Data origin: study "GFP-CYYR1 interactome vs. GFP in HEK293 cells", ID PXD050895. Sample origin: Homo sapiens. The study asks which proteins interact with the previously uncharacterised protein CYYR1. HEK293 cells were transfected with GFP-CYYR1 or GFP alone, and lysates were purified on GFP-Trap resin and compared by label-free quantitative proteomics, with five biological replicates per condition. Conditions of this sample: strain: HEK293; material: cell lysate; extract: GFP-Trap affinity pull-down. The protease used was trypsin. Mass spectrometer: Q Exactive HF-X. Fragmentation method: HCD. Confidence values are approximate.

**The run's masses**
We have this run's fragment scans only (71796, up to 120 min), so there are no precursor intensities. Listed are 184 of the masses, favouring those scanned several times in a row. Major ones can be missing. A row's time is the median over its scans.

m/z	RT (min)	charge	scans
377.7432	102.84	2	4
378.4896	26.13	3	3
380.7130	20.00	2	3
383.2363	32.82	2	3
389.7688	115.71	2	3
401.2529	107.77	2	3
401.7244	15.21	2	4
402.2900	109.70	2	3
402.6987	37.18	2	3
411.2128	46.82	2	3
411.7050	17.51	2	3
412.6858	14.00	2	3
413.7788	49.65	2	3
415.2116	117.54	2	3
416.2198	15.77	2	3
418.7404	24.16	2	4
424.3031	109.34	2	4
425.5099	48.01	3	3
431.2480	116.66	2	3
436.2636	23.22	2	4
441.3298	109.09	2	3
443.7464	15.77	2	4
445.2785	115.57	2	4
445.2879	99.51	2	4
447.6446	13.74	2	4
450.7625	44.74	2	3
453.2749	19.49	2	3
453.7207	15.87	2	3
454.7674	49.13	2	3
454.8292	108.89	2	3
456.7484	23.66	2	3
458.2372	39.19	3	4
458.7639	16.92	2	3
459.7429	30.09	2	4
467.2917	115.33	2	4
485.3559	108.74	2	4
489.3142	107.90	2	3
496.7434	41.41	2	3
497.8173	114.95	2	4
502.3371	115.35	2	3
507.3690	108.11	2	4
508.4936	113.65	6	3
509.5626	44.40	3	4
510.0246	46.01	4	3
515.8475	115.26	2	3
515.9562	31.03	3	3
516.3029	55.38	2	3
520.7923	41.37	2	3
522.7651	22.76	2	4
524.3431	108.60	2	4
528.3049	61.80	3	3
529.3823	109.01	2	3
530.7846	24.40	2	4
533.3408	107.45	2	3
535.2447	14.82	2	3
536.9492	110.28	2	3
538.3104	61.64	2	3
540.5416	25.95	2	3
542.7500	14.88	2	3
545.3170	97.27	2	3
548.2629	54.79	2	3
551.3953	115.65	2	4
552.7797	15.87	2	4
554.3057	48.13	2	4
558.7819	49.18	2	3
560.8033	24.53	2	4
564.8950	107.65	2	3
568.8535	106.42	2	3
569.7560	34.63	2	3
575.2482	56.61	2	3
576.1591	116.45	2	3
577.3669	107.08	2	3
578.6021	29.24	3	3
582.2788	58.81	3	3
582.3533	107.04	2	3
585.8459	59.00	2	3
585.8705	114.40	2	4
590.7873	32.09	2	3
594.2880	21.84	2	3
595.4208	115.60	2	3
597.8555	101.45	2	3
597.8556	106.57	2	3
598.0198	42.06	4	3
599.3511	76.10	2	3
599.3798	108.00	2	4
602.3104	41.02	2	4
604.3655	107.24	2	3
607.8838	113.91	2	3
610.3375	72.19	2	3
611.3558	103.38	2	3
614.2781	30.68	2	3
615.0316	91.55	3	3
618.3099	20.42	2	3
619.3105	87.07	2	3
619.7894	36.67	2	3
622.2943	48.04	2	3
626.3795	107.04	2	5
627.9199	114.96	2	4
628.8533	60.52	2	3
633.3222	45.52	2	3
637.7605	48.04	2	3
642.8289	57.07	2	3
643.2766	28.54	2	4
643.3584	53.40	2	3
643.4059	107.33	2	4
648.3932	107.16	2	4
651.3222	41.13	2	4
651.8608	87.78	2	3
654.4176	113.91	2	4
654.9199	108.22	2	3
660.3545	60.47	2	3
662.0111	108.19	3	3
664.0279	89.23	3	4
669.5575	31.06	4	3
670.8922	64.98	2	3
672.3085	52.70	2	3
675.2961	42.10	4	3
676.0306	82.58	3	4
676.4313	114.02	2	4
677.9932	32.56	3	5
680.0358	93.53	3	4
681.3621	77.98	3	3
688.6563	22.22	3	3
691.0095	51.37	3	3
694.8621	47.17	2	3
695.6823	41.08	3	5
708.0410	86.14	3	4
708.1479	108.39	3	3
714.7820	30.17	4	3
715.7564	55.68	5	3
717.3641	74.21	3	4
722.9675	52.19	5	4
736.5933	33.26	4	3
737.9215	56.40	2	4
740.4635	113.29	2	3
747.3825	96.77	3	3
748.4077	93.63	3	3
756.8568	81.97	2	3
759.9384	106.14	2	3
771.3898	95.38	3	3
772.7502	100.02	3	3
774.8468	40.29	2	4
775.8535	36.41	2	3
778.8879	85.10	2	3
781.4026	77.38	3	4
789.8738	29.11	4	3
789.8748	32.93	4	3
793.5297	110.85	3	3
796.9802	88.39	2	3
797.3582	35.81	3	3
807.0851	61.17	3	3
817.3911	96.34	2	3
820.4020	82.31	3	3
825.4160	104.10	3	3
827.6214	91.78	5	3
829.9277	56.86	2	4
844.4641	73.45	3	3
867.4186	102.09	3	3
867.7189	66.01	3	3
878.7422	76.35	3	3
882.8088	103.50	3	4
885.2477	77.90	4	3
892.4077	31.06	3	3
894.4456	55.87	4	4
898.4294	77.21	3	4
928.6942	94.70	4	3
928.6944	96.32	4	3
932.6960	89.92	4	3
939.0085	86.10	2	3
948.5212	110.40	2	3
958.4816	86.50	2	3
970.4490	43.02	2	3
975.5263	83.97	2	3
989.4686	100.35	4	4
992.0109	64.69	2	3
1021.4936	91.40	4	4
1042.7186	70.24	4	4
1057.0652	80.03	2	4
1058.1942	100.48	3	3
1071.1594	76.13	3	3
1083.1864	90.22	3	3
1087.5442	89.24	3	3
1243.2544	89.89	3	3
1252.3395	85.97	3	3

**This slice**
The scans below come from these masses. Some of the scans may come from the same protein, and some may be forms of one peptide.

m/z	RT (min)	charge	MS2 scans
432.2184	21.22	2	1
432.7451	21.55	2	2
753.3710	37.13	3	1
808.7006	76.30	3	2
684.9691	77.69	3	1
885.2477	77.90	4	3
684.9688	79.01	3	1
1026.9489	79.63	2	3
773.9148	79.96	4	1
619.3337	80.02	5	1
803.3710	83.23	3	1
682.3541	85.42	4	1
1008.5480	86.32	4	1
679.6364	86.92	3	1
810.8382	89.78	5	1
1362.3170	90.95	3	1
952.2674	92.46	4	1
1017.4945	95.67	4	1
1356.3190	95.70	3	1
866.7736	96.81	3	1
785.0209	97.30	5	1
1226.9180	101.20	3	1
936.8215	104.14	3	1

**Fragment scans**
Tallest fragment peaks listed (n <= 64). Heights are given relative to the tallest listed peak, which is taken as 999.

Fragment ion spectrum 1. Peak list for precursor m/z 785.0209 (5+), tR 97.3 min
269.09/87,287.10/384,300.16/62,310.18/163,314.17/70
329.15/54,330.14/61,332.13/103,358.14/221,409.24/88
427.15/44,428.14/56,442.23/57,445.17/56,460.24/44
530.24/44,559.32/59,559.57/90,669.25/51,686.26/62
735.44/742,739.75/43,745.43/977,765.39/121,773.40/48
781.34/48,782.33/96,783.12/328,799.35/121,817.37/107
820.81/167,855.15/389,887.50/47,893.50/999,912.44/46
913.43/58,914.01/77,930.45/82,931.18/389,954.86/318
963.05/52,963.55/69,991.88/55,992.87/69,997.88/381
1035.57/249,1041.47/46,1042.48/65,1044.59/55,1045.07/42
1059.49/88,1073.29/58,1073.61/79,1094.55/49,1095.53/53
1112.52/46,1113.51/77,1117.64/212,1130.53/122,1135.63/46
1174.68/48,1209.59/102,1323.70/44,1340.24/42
Ion assignments: b3-H2O (269.09); b3 (287.10); internal-ALD (300.16); y2 (310.18); internal-LEA (314.17); a4 (330.14); internal-LDC (332.13); b4 (358.14); y3 (409.24); b5-H2O (427.15); b5-NH3 (428.14); internal-PTDK (442.23); b5 (445.17); y12++ (735.44); y19+++ (745.43); y20+++ (783.12); b9 (817.37); y21+++ (820.81); y22+++ (855.15); y23+++ (893.50); b10-H2O (912.44); b10-NH3 (913.43); b10 (930.45); y24+++ (931.18); y25+++ (954.86); y26+++ (997.88); y27+++ (1035.57); b11-NH3 (1042.48); b11 (1059.49); b12-H2O (1112.52); b12-NH3 (1113.51); y19++ (1117.64); b12 (1130.53)
Best match: DGNASGTTLLEALDCILPPTRPTDKPLRLPLQDVYK 0.90

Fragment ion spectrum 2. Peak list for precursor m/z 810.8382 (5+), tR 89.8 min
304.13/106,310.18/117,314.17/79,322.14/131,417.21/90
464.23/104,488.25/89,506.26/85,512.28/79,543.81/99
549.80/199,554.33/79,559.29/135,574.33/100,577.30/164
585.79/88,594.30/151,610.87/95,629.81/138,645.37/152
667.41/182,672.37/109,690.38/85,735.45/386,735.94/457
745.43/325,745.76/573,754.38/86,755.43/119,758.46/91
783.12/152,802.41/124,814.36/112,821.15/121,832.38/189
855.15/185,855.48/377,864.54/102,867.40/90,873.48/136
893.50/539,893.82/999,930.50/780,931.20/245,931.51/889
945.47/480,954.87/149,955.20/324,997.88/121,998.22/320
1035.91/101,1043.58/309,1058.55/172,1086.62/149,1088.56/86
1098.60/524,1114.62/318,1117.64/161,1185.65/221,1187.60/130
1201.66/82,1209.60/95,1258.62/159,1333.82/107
Ion assignments: y2 (310.18); internal-LEA (314.17); b10-H2O++ (464.23); y4-H2O (506.26); b12-NH3++ (585.79); b12++ (594.30); b13++ (629.81); y12++ (735.45); y12++ isotope (735.94); y19+++ (745.43); y19+++ isotope (745.76); y20+++ (783.12); b9-H2O (814.36); b9 (832.38); y22+++ (855.15); y22+++ isotope (855.48); y23+++ (893.50); y24+++ (931.20); b10 (945.47); y25+++ (954.87); y25+++ isotope (955.20); y26+++ (997.88); y26+++ isotope (998.22); b11 (1058.55); y9-NH3 (1114.62); y19++ (1117.64); b12 (1187.60); b13 (1258.62)
Best match: KDGNASGTTLLEALDCILPPTRPTDKPLRLPLQDVYK selected as M+1 0.85; alternatively something unlisted 0.15

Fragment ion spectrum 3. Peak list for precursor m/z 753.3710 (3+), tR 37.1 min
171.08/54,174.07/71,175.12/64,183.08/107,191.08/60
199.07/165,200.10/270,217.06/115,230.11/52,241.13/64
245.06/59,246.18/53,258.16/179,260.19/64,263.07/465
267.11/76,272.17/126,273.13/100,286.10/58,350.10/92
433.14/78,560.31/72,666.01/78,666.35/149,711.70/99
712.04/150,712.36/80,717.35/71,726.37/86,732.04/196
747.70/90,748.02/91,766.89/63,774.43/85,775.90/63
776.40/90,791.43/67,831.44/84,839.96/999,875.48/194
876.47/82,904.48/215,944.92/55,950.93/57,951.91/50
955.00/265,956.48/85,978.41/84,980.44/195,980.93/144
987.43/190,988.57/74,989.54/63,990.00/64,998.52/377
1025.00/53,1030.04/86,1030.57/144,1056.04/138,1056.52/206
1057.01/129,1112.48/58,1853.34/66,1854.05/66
Ion assignments: b2-CH4SO (199.07); b2-H2O (245.06); y2 (246.18); b2 (263.07); b3-CH4SO (286.10); b3 (350.10); b4-H2O (433.14); y16+++ (666.01); y16+++ isotope (666.35); precursor-CH4SO+++ (732.04); y12++ (791.43); y13-NH3++ (831.44); y13++ (839.96); y14++ (904.48); y15++ (955.00); y16-NH3++ (990.00); y16++ (998.52); y17++ (1056.04)
Best match: M(ox)DSTEPPYSQK(me3)RYEEIVK 0.35; alternatively something unlisted 0.65

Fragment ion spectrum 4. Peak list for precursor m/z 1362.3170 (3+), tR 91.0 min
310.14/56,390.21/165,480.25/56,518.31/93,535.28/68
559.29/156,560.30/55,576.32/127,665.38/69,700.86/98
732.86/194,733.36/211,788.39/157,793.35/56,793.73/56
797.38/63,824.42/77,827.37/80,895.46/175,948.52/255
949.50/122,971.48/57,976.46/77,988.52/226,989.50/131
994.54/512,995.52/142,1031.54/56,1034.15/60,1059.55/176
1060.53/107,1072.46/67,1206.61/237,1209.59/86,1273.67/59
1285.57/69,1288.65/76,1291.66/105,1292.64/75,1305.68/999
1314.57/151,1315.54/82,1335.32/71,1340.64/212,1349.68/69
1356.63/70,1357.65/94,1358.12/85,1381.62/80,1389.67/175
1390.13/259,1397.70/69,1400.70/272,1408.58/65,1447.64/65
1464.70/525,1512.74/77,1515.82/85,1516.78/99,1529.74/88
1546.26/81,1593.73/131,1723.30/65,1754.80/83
Ion assignments: y3 (390.21); y4 (518.31); b5-NH3 (559.29); b5 (576.32); y5 (665.38); y12-CH4SO++ (700.86); y12++ (732.86); y12++ isotope (733.36); b7 (788.39); y13++ (797.38); y7 (948.52); b9-NH3 (971.48); y16++ (976.46); b9 (988.52); y8-CH4SO (1031.54); b10 (1059.55); b11 (1206.61); y9 (1209.59); b12-NH3 (1288.65); b12 (1305.68); y24-NH3++ (1381.62); y24++ (1390.13); y12-CH4SO (1400.70); y12 (1464.70); b14 (1515.82); y13-CH4SO (1529.74); y13 (1593.73); y31++ (1754.80)
Best match: KIGYNPDTVAFVPISGWN(deam)GDNMLEPSANM(ox)PWFKGWK selected as M+1 0.85; alternatively something unlisted 0.15

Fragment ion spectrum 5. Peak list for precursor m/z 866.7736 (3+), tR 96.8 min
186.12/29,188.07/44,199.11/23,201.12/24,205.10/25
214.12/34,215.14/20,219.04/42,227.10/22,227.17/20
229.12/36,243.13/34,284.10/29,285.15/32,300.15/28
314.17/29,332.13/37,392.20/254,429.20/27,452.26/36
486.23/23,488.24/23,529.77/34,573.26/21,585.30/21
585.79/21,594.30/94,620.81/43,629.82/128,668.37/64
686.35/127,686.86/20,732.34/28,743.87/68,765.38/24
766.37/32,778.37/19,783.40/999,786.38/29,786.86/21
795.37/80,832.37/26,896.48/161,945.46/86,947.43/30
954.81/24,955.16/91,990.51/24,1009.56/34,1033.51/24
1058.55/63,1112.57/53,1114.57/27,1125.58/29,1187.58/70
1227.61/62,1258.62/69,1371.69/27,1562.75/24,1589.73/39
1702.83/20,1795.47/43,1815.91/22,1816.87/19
Ion assignments: internal-PT (199.11); internal-LD-CO (201.12); internal-TL (215.14); internal-DC (219.04); b2-NH3 (227.10); internal-LL (227.17); internal-LD (229.12); internal-LE (243.13); internal-ALD (300.15); internal-LEA (314.17); y7++ (392.20); internal-EALD (429.20); internal-PPTR (452.26); b5 (486.23); y4 (488.24); b11++ (529.77); b6 (573.26); b12-H2O++ (585.30); b12-NH3++ (585.79); b12++ (594.30); b13-H2O++ (620.81); b13++ (629.82); y6 (686.35); b15++ (743.87); y7-H2O (765.38); y7-NH3 (766.37); y7 (783.40); b16-H2O++ (786.38); b16-NH3++ (786.86); b16++ (795.37); b9 (832.37); y8 (896.48); b10 (945.46); y9 (1009.56); b11 (1058.55); y10 (1112.57); b22-NH3++ (1125.58); b12 (1187.58); y11 (1227.61); b13 (1258.62); b14 (1371.69); b16 (1589.73); b17 (1702.83); b18 (1815.91)
Best match: KDGNASGTTLLEALDCILPPTRPTD 0.99

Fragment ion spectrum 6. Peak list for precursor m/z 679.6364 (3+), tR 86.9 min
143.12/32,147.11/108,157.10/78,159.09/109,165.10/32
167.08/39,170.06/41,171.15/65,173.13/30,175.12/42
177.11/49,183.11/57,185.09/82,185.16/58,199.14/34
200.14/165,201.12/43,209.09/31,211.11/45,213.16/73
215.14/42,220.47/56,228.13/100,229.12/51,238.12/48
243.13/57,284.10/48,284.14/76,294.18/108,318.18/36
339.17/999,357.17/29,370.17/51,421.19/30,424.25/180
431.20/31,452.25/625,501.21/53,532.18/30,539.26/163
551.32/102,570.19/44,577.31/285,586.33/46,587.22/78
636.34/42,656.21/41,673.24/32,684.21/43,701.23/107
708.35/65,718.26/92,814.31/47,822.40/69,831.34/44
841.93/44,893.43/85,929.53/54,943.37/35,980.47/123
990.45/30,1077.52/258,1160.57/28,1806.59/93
Ion assignments: y1 (147.11); immonium W (159.09); b2-NH3 (284.10); y2 (294.18); internal-PSAN (370.17); internal-PWF (431.20); internal-PSANM (501.21); y9++ (539.26); b5-NH3 (570.19); y4 (577.31); b5 (587.22); b6-NH3 (701.23); y5 (708.35); b6 (718.26); b7-NH3 (814.31); y6 (822.40); b7 (831.34); y7 (893.43); b8-NH3 (943.37); y8 (980.47); y9 (1077.52)
Best match: WNGDNMLEPSANMPWFK 0.99

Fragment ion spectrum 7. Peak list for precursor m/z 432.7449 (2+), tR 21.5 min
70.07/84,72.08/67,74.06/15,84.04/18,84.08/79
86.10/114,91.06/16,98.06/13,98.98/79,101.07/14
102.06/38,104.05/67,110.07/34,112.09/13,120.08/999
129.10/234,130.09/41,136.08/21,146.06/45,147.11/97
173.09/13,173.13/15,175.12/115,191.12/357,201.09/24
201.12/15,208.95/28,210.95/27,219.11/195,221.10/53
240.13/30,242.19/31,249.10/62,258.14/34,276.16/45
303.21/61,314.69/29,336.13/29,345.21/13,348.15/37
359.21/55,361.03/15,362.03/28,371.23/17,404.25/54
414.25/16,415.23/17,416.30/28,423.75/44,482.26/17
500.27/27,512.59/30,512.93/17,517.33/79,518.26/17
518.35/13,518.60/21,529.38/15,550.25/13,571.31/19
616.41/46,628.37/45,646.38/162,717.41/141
Ion assignments: immonium E-H2O (84.04); immonium K-NH3 (84.08); immonium L/I (86.10); immonium E (102.06); immonium F (120.08); y1-H2O (129.10); y1-NH3 (130.09); y1 (147.11); internal-AE-CO (173.09); a2 (191.12); internal-AE (201.09); b2 (219.11); internal-LK (242.19); y2-H2O (258.14); y2 (276.16); y5-H2O++ (314.69); b3 (348.15); y6++ (359.21); internal-ELK (371.23); y3 (404.25); internal-ELKE (500.27); y4 (517.33); y5-H2O (628.37); y5 (646.38); y6 (717.41)
Best match: FAELKEK 0.99

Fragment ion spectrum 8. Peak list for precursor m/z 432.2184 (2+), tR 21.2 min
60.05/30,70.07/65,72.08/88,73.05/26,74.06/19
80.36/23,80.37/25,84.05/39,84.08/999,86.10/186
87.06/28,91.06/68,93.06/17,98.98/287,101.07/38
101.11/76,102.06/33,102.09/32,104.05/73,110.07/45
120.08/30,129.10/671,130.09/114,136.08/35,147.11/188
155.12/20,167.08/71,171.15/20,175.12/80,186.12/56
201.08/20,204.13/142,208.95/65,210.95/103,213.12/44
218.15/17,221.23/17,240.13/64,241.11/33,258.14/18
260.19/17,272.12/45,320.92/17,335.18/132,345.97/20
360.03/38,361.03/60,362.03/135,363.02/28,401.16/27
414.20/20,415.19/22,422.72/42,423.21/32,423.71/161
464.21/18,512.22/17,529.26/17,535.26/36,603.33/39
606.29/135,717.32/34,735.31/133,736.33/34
Ion assignments: immonium E-H2O (84.05); immonium K-NH3 (84.08); a1 (101.11); immonium E (102.06); immonium M (104.05); y1-H2O (129.10); y1-NH3 (130.09); y1 (147.11); y2-H2O (186.12); y2 (204.13); b2-H2O (240.13); b2-NH3 (241.11); b2 (258.14); internal-EAA (272.12); y3 (335.18); precursor-H2O++ (423.21); precursor-NH3++ (423.71); b5 (529.26); y5 (535.26); y6 (606.29); b7 (717.32)
Best match: KEAAEMGK 0.99

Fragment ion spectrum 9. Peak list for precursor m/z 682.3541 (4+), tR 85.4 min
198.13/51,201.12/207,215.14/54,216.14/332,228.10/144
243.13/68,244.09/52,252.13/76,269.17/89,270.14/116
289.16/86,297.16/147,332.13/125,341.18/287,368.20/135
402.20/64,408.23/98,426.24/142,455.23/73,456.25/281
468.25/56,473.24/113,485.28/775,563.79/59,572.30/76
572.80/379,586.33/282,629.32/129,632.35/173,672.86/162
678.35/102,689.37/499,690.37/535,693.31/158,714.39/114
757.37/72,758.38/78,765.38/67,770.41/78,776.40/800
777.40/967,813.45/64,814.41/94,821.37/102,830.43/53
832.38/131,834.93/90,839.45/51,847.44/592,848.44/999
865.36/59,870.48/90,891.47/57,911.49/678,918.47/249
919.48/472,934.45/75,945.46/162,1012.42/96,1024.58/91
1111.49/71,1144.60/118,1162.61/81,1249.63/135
Compared with scan 5, this peptide measures about 128.09 Da heavier. Recurring here: scan 5's b9 and b10. Moved by the same mass, divided by the ion's charge: that scan's y7 to 911.49 (y8 here), y7++ to 456.25 (y8++ here), y8 to 1024.58 (y9 here).
Ion assignments: y8++ (456.25); b10++ (473.24); y17+++ (632.35); y12++ (678.35); y14++ (770.41); b9 (832.38); y15++ (834.93); y16++ (891.47); y8 (911.49); b10 (945.46); y9 (1024.58)
Best match: KDGNASGTTLLEALDCILPPTRPTDK 0.90

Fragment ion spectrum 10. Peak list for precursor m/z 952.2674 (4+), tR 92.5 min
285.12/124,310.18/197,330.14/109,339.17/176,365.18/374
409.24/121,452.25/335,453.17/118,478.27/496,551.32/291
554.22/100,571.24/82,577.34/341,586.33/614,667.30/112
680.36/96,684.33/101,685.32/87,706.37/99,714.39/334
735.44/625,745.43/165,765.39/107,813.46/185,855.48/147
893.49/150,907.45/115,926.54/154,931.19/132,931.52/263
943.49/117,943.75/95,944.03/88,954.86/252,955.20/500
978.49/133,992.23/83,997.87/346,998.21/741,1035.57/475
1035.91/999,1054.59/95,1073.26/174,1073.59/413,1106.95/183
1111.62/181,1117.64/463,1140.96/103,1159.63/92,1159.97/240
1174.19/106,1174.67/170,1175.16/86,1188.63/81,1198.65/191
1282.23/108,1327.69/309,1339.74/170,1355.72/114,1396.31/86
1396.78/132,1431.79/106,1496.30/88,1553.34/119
Against scan 1, the neutral mass is about 115.03 Da lighter. Recurring here: that scan's y12++, y19++, y19+++, y23+++, y24+++, y25+++, y26+++ and y27+++. Moved by the same mass: that scan's b5 to 330.14 (b4 here).
Ion assignments: y2 (310.18); b4 (330.14); y3 (409.24); b7-H2O (571.24); b8-H2O (684.33); b8-NH3 (685.32); y12++ (735.44); y19+++ (745.43); y23+++ (893.49); y24+++ (931.19); y24+++ isotope (931.52); y25+++ (954.86); y25+++ isotope (955.20); y26+++ (997.87); y26+++ isotope (998.21); y27+++ (1035.57); y27+++ isotope (1035.91); y28+++ (1073.26); y28+++ isotope (1073.59); y29+++ (1106.95); y19++ (1117.64); y31+++ (1159.63); y31+++ isotope (1159.97); y20++ (1174.19); y22++ (1282.23); y23++ (1339.74); y25++ (1431.79); y26++ (1496.30)
Best match: GNASGTTLLEALDCILPPTRPTDKPLRLPLQDVYK 0.90

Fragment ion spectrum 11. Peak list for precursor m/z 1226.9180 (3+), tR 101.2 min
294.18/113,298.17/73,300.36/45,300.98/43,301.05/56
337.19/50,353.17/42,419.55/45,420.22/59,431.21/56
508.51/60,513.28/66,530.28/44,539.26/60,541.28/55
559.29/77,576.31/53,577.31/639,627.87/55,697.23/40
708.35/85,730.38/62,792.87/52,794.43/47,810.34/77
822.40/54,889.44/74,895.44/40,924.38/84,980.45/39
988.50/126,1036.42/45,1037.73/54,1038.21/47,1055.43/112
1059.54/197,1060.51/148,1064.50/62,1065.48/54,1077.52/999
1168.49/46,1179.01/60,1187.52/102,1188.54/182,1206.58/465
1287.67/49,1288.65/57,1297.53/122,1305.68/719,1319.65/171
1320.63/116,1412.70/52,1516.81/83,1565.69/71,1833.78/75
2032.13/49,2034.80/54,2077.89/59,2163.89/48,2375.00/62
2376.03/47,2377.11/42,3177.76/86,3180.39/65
Ion assignments: y2 (294.18); internal-PIS (298.17); b6++ (337.19); internal-PWF (431.21); b10++ (530.28); y9++ (539.26); b5-NH3 (559.29); b5 (576.31); y4 (577.31); y5 (708.35); y6 (822.40); b8 (889.44); y8 (980.45); b9 (988.50); b10 (1059.54); y9-NH3 (1060.51); y9 (1077.52); y21-NH3++ (1179.01); y21++ (1187.52); y10-H2O (1188.54); y10 (1206.58); b12-H2O (1287.67); b12-NH3 (1288.65); b12 (1305.68); y11 (1319.65); y16 (1833.78); y19 (2163.89)
Best match: KIGYNPDTVAFVPISGWN(-nh3)GDNMLEPSANMPWFK 0.35; alternatively KIGYNPDTVAFVPISGWNGDN(-nh3)MLEPSANMPWFK 0.35; alternatively something unlisted 0.30

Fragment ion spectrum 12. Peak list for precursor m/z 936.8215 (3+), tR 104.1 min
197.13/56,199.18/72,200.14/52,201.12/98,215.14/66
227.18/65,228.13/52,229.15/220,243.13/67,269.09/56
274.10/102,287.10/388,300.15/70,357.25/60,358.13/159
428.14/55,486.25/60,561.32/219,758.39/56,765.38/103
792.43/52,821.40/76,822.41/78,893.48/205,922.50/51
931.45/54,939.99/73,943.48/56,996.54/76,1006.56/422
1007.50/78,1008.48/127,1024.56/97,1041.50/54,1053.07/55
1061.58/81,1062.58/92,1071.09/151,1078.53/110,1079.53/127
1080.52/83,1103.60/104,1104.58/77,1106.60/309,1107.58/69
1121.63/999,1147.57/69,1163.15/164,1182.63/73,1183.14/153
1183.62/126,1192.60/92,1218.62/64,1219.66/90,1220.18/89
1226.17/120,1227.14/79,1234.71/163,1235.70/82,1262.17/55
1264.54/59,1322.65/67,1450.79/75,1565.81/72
Against scan 1, this peptide measures about 1112.63 Da lighter. Recurring here: scan 1's b3 and b4. Moved by the same mass, divided by the ion's charge: that scan's y19++ to 561.32 (y10++ here).
Ion assignments: internal-TL-H2O (197.13); internal-LL-CO (199.18); internal-TL (215.14); internal-LL (227.18); y2 (229.15); internal-LE (243.13); b3-H2O (269.09); b3 (287.10); internal-ALD (300.15); y3 (357.25); b4 (358.13); b5-NH3 (428.14); y10++ (561.32); y17++ (939.99); y18++ (996.54); y9-H2O (1006.56); y9 (1024.56); b11-H2O (1041.50); y19++ (1053.07); y20++ (1103.60); y10-NH3 (1104.58); y10 (1121.63); y22++ (1182.63); y23++ (1226.17); y11 (1234.71); y13 (1450.79); y14 (1565.81)
Best match: DGNASGTTLLEALDCILPPTRPTDKPL 0.99

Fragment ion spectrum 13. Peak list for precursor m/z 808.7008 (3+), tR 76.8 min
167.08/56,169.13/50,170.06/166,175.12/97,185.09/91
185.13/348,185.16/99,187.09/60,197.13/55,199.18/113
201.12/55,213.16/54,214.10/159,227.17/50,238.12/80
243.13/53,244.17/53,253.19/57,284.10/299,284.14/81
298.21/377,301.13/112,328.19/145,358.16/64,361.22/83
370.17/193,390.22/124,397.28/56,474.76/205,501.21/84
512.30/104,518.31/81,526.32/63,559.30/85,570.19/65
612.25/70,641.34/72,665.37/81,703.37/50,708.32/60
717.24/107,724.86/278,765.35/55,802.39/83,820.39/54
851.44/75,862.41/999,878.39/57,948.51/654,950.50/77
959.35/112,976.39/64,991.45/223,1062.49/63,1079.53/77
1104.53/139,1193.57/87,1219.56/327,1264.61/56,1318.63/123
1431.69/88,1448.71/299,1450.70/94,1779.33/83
Ion assignments: b2-NH3 (284.10); b2 (301.13); b3 (358.16); internal-PSAN (370.17); y3 (390.22); y7++ (474.76); internal-PSANM (501.21); y4 (518.31); internal-PWFK (559.30); b5-NH3 (570.19); y5 (665.37); b6-NH3 (717.24); y12++ (724.86); y6 (851.44); y7 (948.51); b8-NH3 (959.35); b8 (976.39); y18++ (1062.49); y8 (1079.53); y9 (1193.57); y10 (1264.61); y12-NH3 (1431.69); y12 (1448.71)
Best match: WNGDNM(ox)LEPSANMPWFKGWK 0.99

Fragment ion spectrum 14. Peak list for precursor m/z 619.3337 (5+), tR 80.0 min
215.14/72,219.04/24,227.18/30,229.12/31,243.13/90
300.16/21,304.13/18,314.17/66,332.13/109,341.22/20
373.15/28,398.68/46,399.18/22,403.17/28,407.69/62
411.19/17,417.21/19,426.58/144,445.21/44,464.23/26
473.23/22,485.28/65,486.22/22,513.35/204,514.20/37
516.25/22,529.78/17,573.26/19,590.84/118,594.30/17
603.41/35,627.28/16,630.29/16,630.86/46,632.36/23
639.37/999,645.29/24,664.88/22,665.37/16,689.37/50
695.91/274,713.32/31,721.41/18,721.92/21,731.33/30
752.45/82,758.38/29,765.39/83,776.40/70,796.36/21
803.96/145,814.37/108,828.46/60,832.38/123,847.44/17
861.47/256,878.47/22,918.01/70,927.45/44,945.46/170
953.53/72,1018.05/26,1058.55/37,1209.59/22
Compared with scan 9, this peptide measures about 366.24 Da heavier. The peaks in common include scan 9's b9, b10 and b10++. Shifted by that mass, divided by the ion's charge: that scan's y8++ to 639.37 (y11++ here), y12++ to 861.47 (y15++ here), y14++ to 953.53 (y17++ here), y15++ to 1018.05 (y18++ here).
Ion assignments: internal-TL (215.14); internal-DC (219.04); internal-LL (227.18); internal-LD (229.12); internal-LE (243.13); internal-ALD (300.16); internal-LEA (314.17); internal-LDC (332.13); internal-ALDC (403.17); b9-H2O++ (407.69); y11+++ (426.58); internal-LDCI (445.21); b10-H2O++ (464.23); b10++ (473.23); y4 (513.35); b11++ (529.78); b6 (573.26); y10++ (590.84); b12++ (594.30); b7 (630.29); y11-NH3++ (630.86); y11++ (639.37); y12++ (695.91); b8-H2O (713.32); b8 (731.33); y13++ (752.45); y14++ (803.96); b9-H2O (814.37); b9 (832.38); y15++ (861.47); y16++ (918.01); b10-H2O (927.45); b10 (945.46); y17++ (953.53); y18++ (1018.05); b11 (1058.55)
Best match: KDGNASGTTLLEALDCILPPTRPTDKPLR 0.99

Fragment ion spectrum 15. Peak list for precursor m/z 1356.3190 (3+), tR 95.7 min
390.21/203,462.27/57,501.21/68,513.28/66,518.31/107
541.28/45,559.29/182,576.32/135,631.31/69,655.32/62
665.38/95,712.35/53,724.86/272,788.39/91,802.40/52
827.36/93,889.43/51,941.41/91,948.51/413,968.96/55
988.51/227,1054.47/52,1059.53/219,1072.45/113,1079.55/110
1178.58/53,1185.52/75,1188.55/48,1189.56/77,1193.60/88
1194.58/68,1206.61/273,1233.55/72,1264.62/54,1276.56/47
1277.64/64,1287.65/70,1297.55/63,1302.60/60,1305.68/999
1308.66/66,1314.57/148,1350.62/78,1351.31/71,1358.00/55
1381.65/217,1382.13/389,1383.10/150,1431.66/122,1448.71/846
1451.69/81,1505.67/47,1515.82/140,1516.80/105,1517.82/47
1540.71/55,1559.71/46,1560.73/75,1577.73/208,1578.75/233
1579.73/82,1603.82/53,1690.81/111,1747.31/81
Compared with scan 13, this peptide measures about 1642.85 Da heavier. The peaks in common include that scan's y4, y5, y7, y8, y9, y10, y12 and y12++.
Ion assignments: y3 (390.21); b4 (462.27); internal-PSANM (501.21); y4 (518.31); internal-PISGW (541.28); b5-NH3 (559.29); b5 (576.32); internal-PDTVAF (631.31); internal-PISGWN (655.32); y5 (665.38); y12++ (724.86); b7 (788.39); internal-PWFKGW (802.40); b8 (889.43); y7 (948.51); b9 (988.51); y18++ (1054.47); b10 (1059.53); y8 (1079.55); y9 (1193.60); b11 (1206.61); y10 (1264.62); y22++ (1276.56); b12 (1305.68); y24++ (1381.65); y12-NH3 (1431.66); y12 (1448.71); b14 (1515.82); y13-NH3 (1560.73); y13 (1577.73); y14 (1690.81)
Best match: KIGYNPDTVAFVPISGWNGDNMLEPSANMPWFKGWK 0.99

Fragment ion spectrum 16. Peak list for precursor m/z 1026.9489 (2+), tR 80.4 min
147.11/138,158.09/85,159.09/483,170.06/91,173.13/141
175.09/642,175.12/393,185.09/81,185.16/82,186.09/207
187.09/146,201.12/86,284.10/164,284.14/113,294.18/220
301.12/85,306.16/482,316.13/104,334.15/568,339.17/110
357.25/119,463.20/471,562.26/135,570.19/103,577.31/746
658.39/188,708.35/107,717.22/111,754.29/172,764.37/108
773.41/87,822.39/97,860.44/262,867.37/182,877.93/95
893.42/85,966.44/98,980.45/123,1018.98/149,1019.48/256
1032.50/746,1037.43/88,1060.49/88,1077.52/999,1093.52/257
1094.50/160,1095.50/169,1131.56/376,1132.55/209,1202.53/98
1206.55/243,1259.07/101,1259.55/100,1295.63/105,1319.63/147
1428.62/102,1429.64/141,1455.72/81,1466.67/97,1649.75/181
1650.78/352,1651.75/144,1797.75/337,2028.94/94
Against scan 6, this peptide measures about 16.00 Da heavier. The peaks in common include that scan's y1, y2, y4, y5, y6, y7, y8 and y9.
Ion assignments: y1 (147.11); immonium W (159.09); b2-NH3 (284.10); y2 (294.18); b5-NH3 (570.19); y4 (577.31); y5 (708.35); b6-NH3 (717.22); y6 (822.39); y7 (893.42); y8 (980.45); y9-NH3 (1060.49); y9 (1077.52); y10 (1206.55); y11 (1319.63); y12 (1466.67)
Best match: WNGDNM(ox)LEPSANMPWFK 0.99

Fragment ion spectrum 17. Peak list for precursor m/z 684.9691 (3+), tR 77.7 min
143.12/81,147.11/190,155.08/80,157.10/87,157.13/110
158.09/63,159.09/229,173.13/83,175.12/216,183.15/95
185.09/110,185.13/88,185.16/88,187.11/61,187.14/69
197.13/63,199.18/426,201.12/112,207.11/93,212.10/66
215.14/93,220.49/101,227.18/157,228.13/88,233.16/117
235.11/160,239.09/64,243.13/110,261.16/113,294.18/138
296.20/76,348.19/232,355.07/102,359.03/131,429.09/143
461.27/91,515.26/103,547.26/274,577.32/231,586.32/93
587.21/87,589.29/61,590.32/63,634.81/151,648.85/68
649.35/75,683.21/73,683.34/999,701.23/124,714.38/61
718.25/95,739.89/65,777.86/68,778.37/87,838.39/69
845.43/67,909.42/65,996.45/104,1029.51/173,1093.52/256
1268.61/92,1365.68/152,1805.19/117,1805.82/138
The same neutral mass as scan 16, in a different charge state, but 3 min earlier. A modification may sit on another residue here, which would move the fragments between the two sites. The peaks in common include that scan's y1, y2 and y4.
Ion assignments: y1 (147.11); immonium W (159.09); y2 (294.18); y9-CH4SO++ (515.26); y9++ (547.26); y4 (577.32); b5 (587.21); b6-NH3 (701.23); b6 (718.25); y6 (838.39); y7-CH4SO (845.43); y7 (909.42); y8 (996.45); y9-CH4SO (1029.51); y9 (1093.52)
Best match: WNGDNMLEPSANM(ox)PWFK 0.99

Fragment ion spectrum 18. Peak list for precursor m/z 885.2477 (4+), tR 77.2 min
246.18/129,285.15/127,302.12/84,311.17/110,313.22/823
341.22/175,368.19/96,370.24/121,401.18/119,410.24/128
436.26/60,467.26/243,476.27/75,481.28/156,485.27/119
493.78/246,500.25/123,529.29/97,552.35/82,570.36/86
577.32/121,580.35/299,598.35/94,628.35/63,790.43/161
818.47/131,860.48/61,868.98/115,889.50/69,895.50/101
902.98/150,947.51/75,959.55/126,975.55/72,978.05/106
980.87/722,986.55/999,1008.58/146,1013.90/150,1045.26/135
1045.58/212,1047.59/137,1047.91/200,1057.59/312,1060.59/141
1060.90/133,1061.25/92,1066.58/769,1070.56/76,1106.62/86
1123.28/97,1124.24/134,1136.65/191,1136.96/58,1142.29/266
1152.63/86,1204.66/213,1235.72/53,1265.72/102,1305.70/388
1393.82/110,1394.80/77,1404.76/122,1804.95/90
Ion assignments: y2 (246.18); internal-GGIG (285.15); internal-PGM(ox) (302.12); internal-PVN (311.17); a4 (313.22); b4 (341.22); internal-PGM(ox)V (401.18); internal-PVNV (410.24); y4 (476.27); b6-H2O (481.28); y9-NH3++ (485.27); y9++ (493.78); internal-PGM(ox)VV (500.25); y10++ (529.29); a7 (570.36); y5 (577.32); b7-H2O (580.35); b7 (598.35); y7 (790.43); y8 (889.50); y17++ (902.98); y28+++ (980.87); y9 (986.55); y29+++ (1013.90); y30+++ (1047.59); y10 (1057.59); y31+++ (1066.58); y33+++ (1123.28); y34+++ (1142.29); y11 (1204.66); b13 (1235.72); y12 (1305.70); y13 (1404.76); y17 (1804.95)
Best match: IGGIGTVPVGRVETGVLKPGM(ox)VVTFAPVNVTTEVK 0.99

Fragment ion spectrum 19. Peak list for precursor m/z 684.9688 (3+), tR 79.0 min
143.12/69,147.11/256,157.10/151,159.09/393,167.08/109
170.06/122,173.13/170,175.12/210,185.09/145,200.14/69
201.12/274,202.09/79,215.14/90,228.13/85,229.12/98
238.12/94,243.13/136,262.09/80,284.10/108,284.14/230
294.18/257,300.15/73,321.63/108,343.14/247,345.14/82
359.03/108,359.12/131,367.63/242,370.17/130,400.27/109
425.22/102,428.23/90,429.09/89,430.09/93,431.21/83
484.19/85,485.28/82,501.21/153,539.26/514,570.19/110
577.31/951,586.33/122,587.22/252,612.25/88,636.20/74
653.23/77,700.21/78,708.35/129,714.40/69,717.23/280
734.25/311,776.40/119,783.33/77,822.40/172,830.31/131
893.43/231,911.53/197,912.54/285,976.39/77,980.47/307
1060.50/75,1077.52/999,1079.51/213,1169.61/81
The same precursor as scan 17. A modification may sit on another residue here, which would move the fragments between the two sites. Shared peaks include scan 17's b5, y1, y2 and y4.
Ion assignments: y1 (147.11); internal-PS-CO (157.10); immonium W (159.09); internal-PS-H2O (167.08); internal-PS (185.09); internal-LE-CO (215.14); internal-LE (243.13); internal-NM(ox) (262.09); b2-NH3 (284.10); internal-PW (284.14); y2 (294.18); internal-NMP (343.14); internal-PSAN (370.17); internal-PWF (431.21); internal-PSANM (501.21); y9++ (539.26); b5-NH3 (570.19); y4 (577.31); b5 (587.22); y5 (708.35); b6-NH3 (717.23); b6 (734.25); y6 (822.40); b7-NH3 (830.31); y7 (893.43); b8 (976.39); y8 (980.47); y9-NH3 (1060.50); y9 (1077.52)
Best match: WNGDNM(ox)LEPSANMPWFK 0.99

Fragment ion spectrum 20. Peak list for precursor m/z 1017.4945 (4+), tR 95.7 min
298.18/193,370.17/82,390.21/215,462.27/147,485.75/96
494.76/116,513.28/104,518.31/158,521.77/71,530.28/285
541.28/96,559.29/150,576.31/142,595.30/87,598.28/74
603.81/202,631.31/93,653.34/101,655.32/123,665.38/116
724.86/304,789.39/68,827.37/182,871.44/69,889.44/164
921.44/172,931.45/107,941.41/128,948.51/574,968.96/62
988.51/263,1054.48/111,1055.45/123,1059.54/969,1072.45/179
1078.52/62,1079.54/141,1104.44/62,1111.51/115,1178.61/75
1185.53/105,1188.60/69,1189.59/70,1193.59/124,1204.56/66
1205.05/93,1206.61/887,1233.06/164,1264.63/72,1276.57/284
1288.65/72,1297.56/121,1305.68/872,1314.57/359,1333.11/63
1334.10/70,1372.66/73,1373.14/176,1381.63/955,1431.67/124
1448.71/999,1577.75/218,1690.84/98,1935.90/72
Same neutral mass as scan 15, in a different charge state and at about the same time. Shared peaks include scan 15's y10, y12, y12++, y13, y14, y18++, y22++ and y24++.
Ion assignments: internal-PIS (298.18); internal-PSAN (370.17); y3 (390.21); b4 (462.27); b9-H2O++ (485.75); b9++ (494.76); y4 (518.31); b10-NH3++ (521.77); b10++ (530.28); internal-PISGW (541.28); b5-NH3 (559.29); b5 (576.31); b11-NH3++ (595.30); b11++ (603.81); internal-PDTVAF (631.31); b12++ (653.34); internal-PISGWN (655.32); y5 (665.38); y12++ (724.86); y13++ (789.39); b8 (889.44); y24+++ (921.44); y7 (948.51); b9 (988.51); y18++ (1054.48); b10 (1059.54); y8 (1079.54); y19++ (1111.51); b11-H2O (1188.60); b11-NH3 (1189.59); y9 (1193.59); b11 (1206.61); y21++ (1233.06); y10 (1264.63); y22++ (1276.57); b12-NH3 (1288.65); b12 (1305.68); y23++ (1333.11); y24-NH3++ (1373.14); y24++ (1381.63); y12 (1448.71); y13 (1577.75); y14 (1690.84); y16 (1935.90)
Best match: KIGYNPDTVAFVPISGWNGDNMLEPSANMPWFKGWK 0.99

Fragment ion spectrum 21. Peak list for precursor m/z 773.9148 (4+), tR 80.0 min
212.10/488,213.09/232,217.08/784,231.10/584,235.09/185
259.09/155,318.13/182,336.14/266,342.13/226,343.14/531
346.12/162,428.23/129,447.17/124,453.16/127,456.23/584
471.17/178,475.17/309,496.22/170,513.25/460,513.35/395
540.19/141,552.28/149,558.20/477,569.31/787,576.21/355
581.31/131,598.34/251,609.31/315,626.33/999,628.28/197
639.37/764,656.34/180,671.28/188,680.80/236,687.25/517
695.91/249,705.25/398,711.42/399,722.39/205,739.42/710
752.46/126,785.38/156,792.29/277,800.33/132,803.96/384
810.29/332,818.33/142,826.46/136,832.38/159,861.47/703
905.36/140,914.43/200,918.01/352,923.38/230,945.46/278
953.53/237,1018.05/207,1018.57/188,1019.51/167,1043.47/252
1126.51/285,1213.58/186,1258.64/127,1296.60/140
Same neutral mass as scan 14, in a different charge state and at about the same time. Shared peaks include scan 14's y11++, y12++, y13++, y14++, y15++, y16++, y17++ and y18++.
Ion assignments: y4 (513.35); y11++ (639.37); y12++ (695.91); y6-H2O (711.42); y13++ (752.46); y14++ (803.96); b9 (832.38); y15++ (861.47); y16++ (918.01); b10 (945.46); y17++ (953.53); y18++ (1018.05); b13 (1258.64)
Best match: KDGNASGTTLLEALDCILPPTRPTDKPLR 0.90

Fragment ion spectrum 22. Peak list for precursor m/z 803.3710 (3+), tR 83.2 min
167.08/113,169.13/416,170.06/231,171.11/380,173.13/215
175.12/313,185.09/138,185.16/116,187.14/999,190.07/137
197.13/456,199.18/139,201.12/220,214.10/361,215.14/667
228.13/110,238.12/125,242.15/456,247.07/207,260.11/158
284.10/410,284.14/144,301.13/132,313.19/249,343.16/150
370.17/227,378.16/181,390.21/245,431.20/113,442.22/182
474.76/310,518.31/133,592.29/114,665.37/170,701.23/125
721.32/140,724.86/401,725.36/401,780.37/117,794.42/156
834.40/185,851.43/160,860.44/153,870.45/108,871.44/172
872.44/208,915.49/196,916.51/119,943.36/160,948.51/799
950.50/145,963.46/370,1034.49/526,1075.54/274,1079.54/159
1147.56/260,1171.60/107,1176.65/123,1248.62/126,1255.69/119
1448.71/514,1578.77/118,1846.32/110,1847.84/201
Compared with scan 13, the neutral mass is about 15.99 Da lighter. The peaks in common include scan 13's y3, y4, y5, y7, y7++, y8, y12 and y12++.
Ion assignments: b2-NH3 (284.10); b2 (301.13); internal-PSAN (370.17); y3 (390.21); y7++ (474.76); y4 (518.31); y5 (665.37); b6-NH3 (701.23); y12++ (724.86); y12++ isotope (725.36); y13-H2O++ (780.37); b8-NH3 (943.36); y7 (948.51); y8 (1079.54); y12 (1448.71)
Best match: WNGDNMLEPSANMPWFKGWK 0.90

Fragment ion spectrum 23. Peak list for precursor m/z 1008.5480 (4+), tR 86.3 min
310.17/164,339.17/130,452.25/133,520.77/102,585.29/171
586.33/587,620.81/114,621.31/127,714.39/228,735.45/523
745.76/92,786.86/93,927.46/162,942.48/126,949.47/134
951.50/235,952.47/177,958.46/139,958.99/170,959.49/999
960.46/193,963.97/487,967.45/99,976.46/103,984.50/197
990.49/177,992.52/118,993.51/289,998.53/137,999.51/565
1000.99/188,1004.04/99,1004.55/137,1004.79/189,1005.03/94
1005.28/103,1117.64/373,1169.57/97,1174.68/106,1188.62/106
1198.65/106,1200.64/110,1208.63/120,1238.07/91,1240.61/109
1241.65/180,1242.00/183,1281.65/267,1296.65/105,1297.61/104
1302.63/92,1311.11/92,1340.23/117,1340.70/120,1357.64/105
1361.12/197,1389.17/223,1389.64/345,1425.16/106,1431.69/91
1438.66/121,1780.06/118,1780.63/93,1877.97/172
Ion assignments: y2 (310.17); b11++ (520.77); b12++ (585.29); b13++ (620.81); b13++ isotope (621.31); y12++ (735.45); b10 (927.46); precursor-H2O++++ (1004.04); y19++ (1117.64); b12 (1169.57); b13 (1240.61); b25++ (1281.65); b19-NH3 (1877.97)
Best match: KDGNAS(-h2o)GTTLLEALDCILPPTRPTDKPLRLPLQDVYK 0.10; alternatively KD(-h2o)GNASGTTLLEALDCILPPTRPTDKPLRLPLQDVYK 0.10; alternatively KDGNASGTT(-h2o)LLEALDCILPPTRPTDKPLRLPLQDVYK 0.10; alternatively KDGNASGT(-h2o)TLLEALDCILPPTRPTDKPLRLPLQDVYK 0.10; alternatively something unlisted 0.60

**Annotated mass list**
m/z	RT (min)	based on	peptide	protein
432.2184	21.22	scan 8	KEAAEMGK	EEF1A1 (or a close relative)
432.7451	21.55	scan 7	FAELKEK	EEF1A1 (or a close relative)
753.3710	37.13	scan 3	M(ox)DSTEPPYSQK(me3)RYEEIVK (only a guess)	EEF1A1 (or a close relative), if the peptide is right
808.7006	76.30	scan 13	WNGDNM(ox)LEPSANMPWFKGWK	EEF1A1 (or a close relative)
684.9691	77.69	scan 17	WNGDNMLEPSANM(ox)PWFK	EEF1A1 (or a close relative)
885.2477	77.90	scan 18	IGGIGTVPVGRVETGVLKPGM(ox)VVTFAPVNVTTEVK	EEF1A1 (or a close relative)
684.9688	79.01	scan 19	WNGDNM(ox)LEPSANMPWFK	EEF1A1 (or a close relative)
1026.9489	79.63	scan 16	WNGDNM(ox)LEPSANMPWFK	EEF1A1 (or a close relative)
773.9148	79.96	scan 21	KDGNASGTTLLEALDCILPPTRPTDKPLR	EEF1A1 (or a close relative)
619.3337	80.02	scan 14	KDGNASGTTLLEALDCILPPTRPTDKPLR	EEF1A1 (or a close relative)
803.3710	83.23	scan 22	WNGDNMLEPSANMPWFKGWK	EEF1A1 (or a close relative)
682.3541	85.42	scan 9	KDGNASGTTLLEALDCILPPTRPTDK	EEF1A1 (or a close relative)
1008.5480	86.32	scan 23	KDGNAS(-h2o)GTTLLEALDCILPPTRPTDKPLRLPLQDVYK (only a guess)	EEF1A1 (or a close relative), if the peptide is right
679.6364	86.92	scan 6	WNGDNMLEPSANMPWFK	EEF1A1 (or a close relative)
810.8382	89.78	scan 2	KDGNASGTTLLEALDCILPPTRPTDKPLRLPLQDVYK selected as M+1	EEF1A1 (or a close relative)
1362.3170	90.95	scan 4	KIGYNPDTVAFVPISGWN(deam)GDNMLEPSANM(ox)PWFKGWK selected as M+1	EEF1A1 (or a close relative)
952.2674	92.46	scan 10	GNASGTTLLEALDCILPPTRPTDKPLRLPLQDVYK	EEF1A1 (or a close relative)
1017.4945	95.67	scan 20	KIGYNPDTVAFVPISGWNGDNMLEPSANMPWFKGWK	EEF1A1 (or a close relative)
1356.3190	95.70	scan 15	KIGYNPDTVAFVPISGWNGDNMLEPSANMPWFKGWK	EEF1A1 (or a close relative)
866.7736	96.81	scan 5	KDGNASGTTLLEALDCILPPTRPTD	EEF1A1 (or a close relative)
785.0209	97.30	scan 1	DGNASGTTLLEALDCILPPTRPTDKPLRLPLQDVYK	EEF1A1 (or a close relative)
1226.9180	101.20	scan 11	KIGYNPDTVAFVPISGWN(-nh3)GDNMLEPSANMPWFK (only a guess)	EEF1A1 (or a close relative), if the peptide is right
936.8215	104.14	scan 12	DGNASGTTLLEALDCILPPTRPTDKPL	EEF1A1 (or a close relative)

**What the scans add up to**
- Scans 1, 2, 4, 5, 6, 7, 8, 9, 10, 12, 13, 14, 15, 16, 17, 18, 19, 20, 21 and 22: 13 peptides of Elongation factor 1-alpha 1 (EEF1A1, P68104). These scans cover residues 44-51, 180-215, 219-290 and 372-378 of its 462 residues. Each could also come from a close relative. Scans 3, 11 and 23 may belong here too.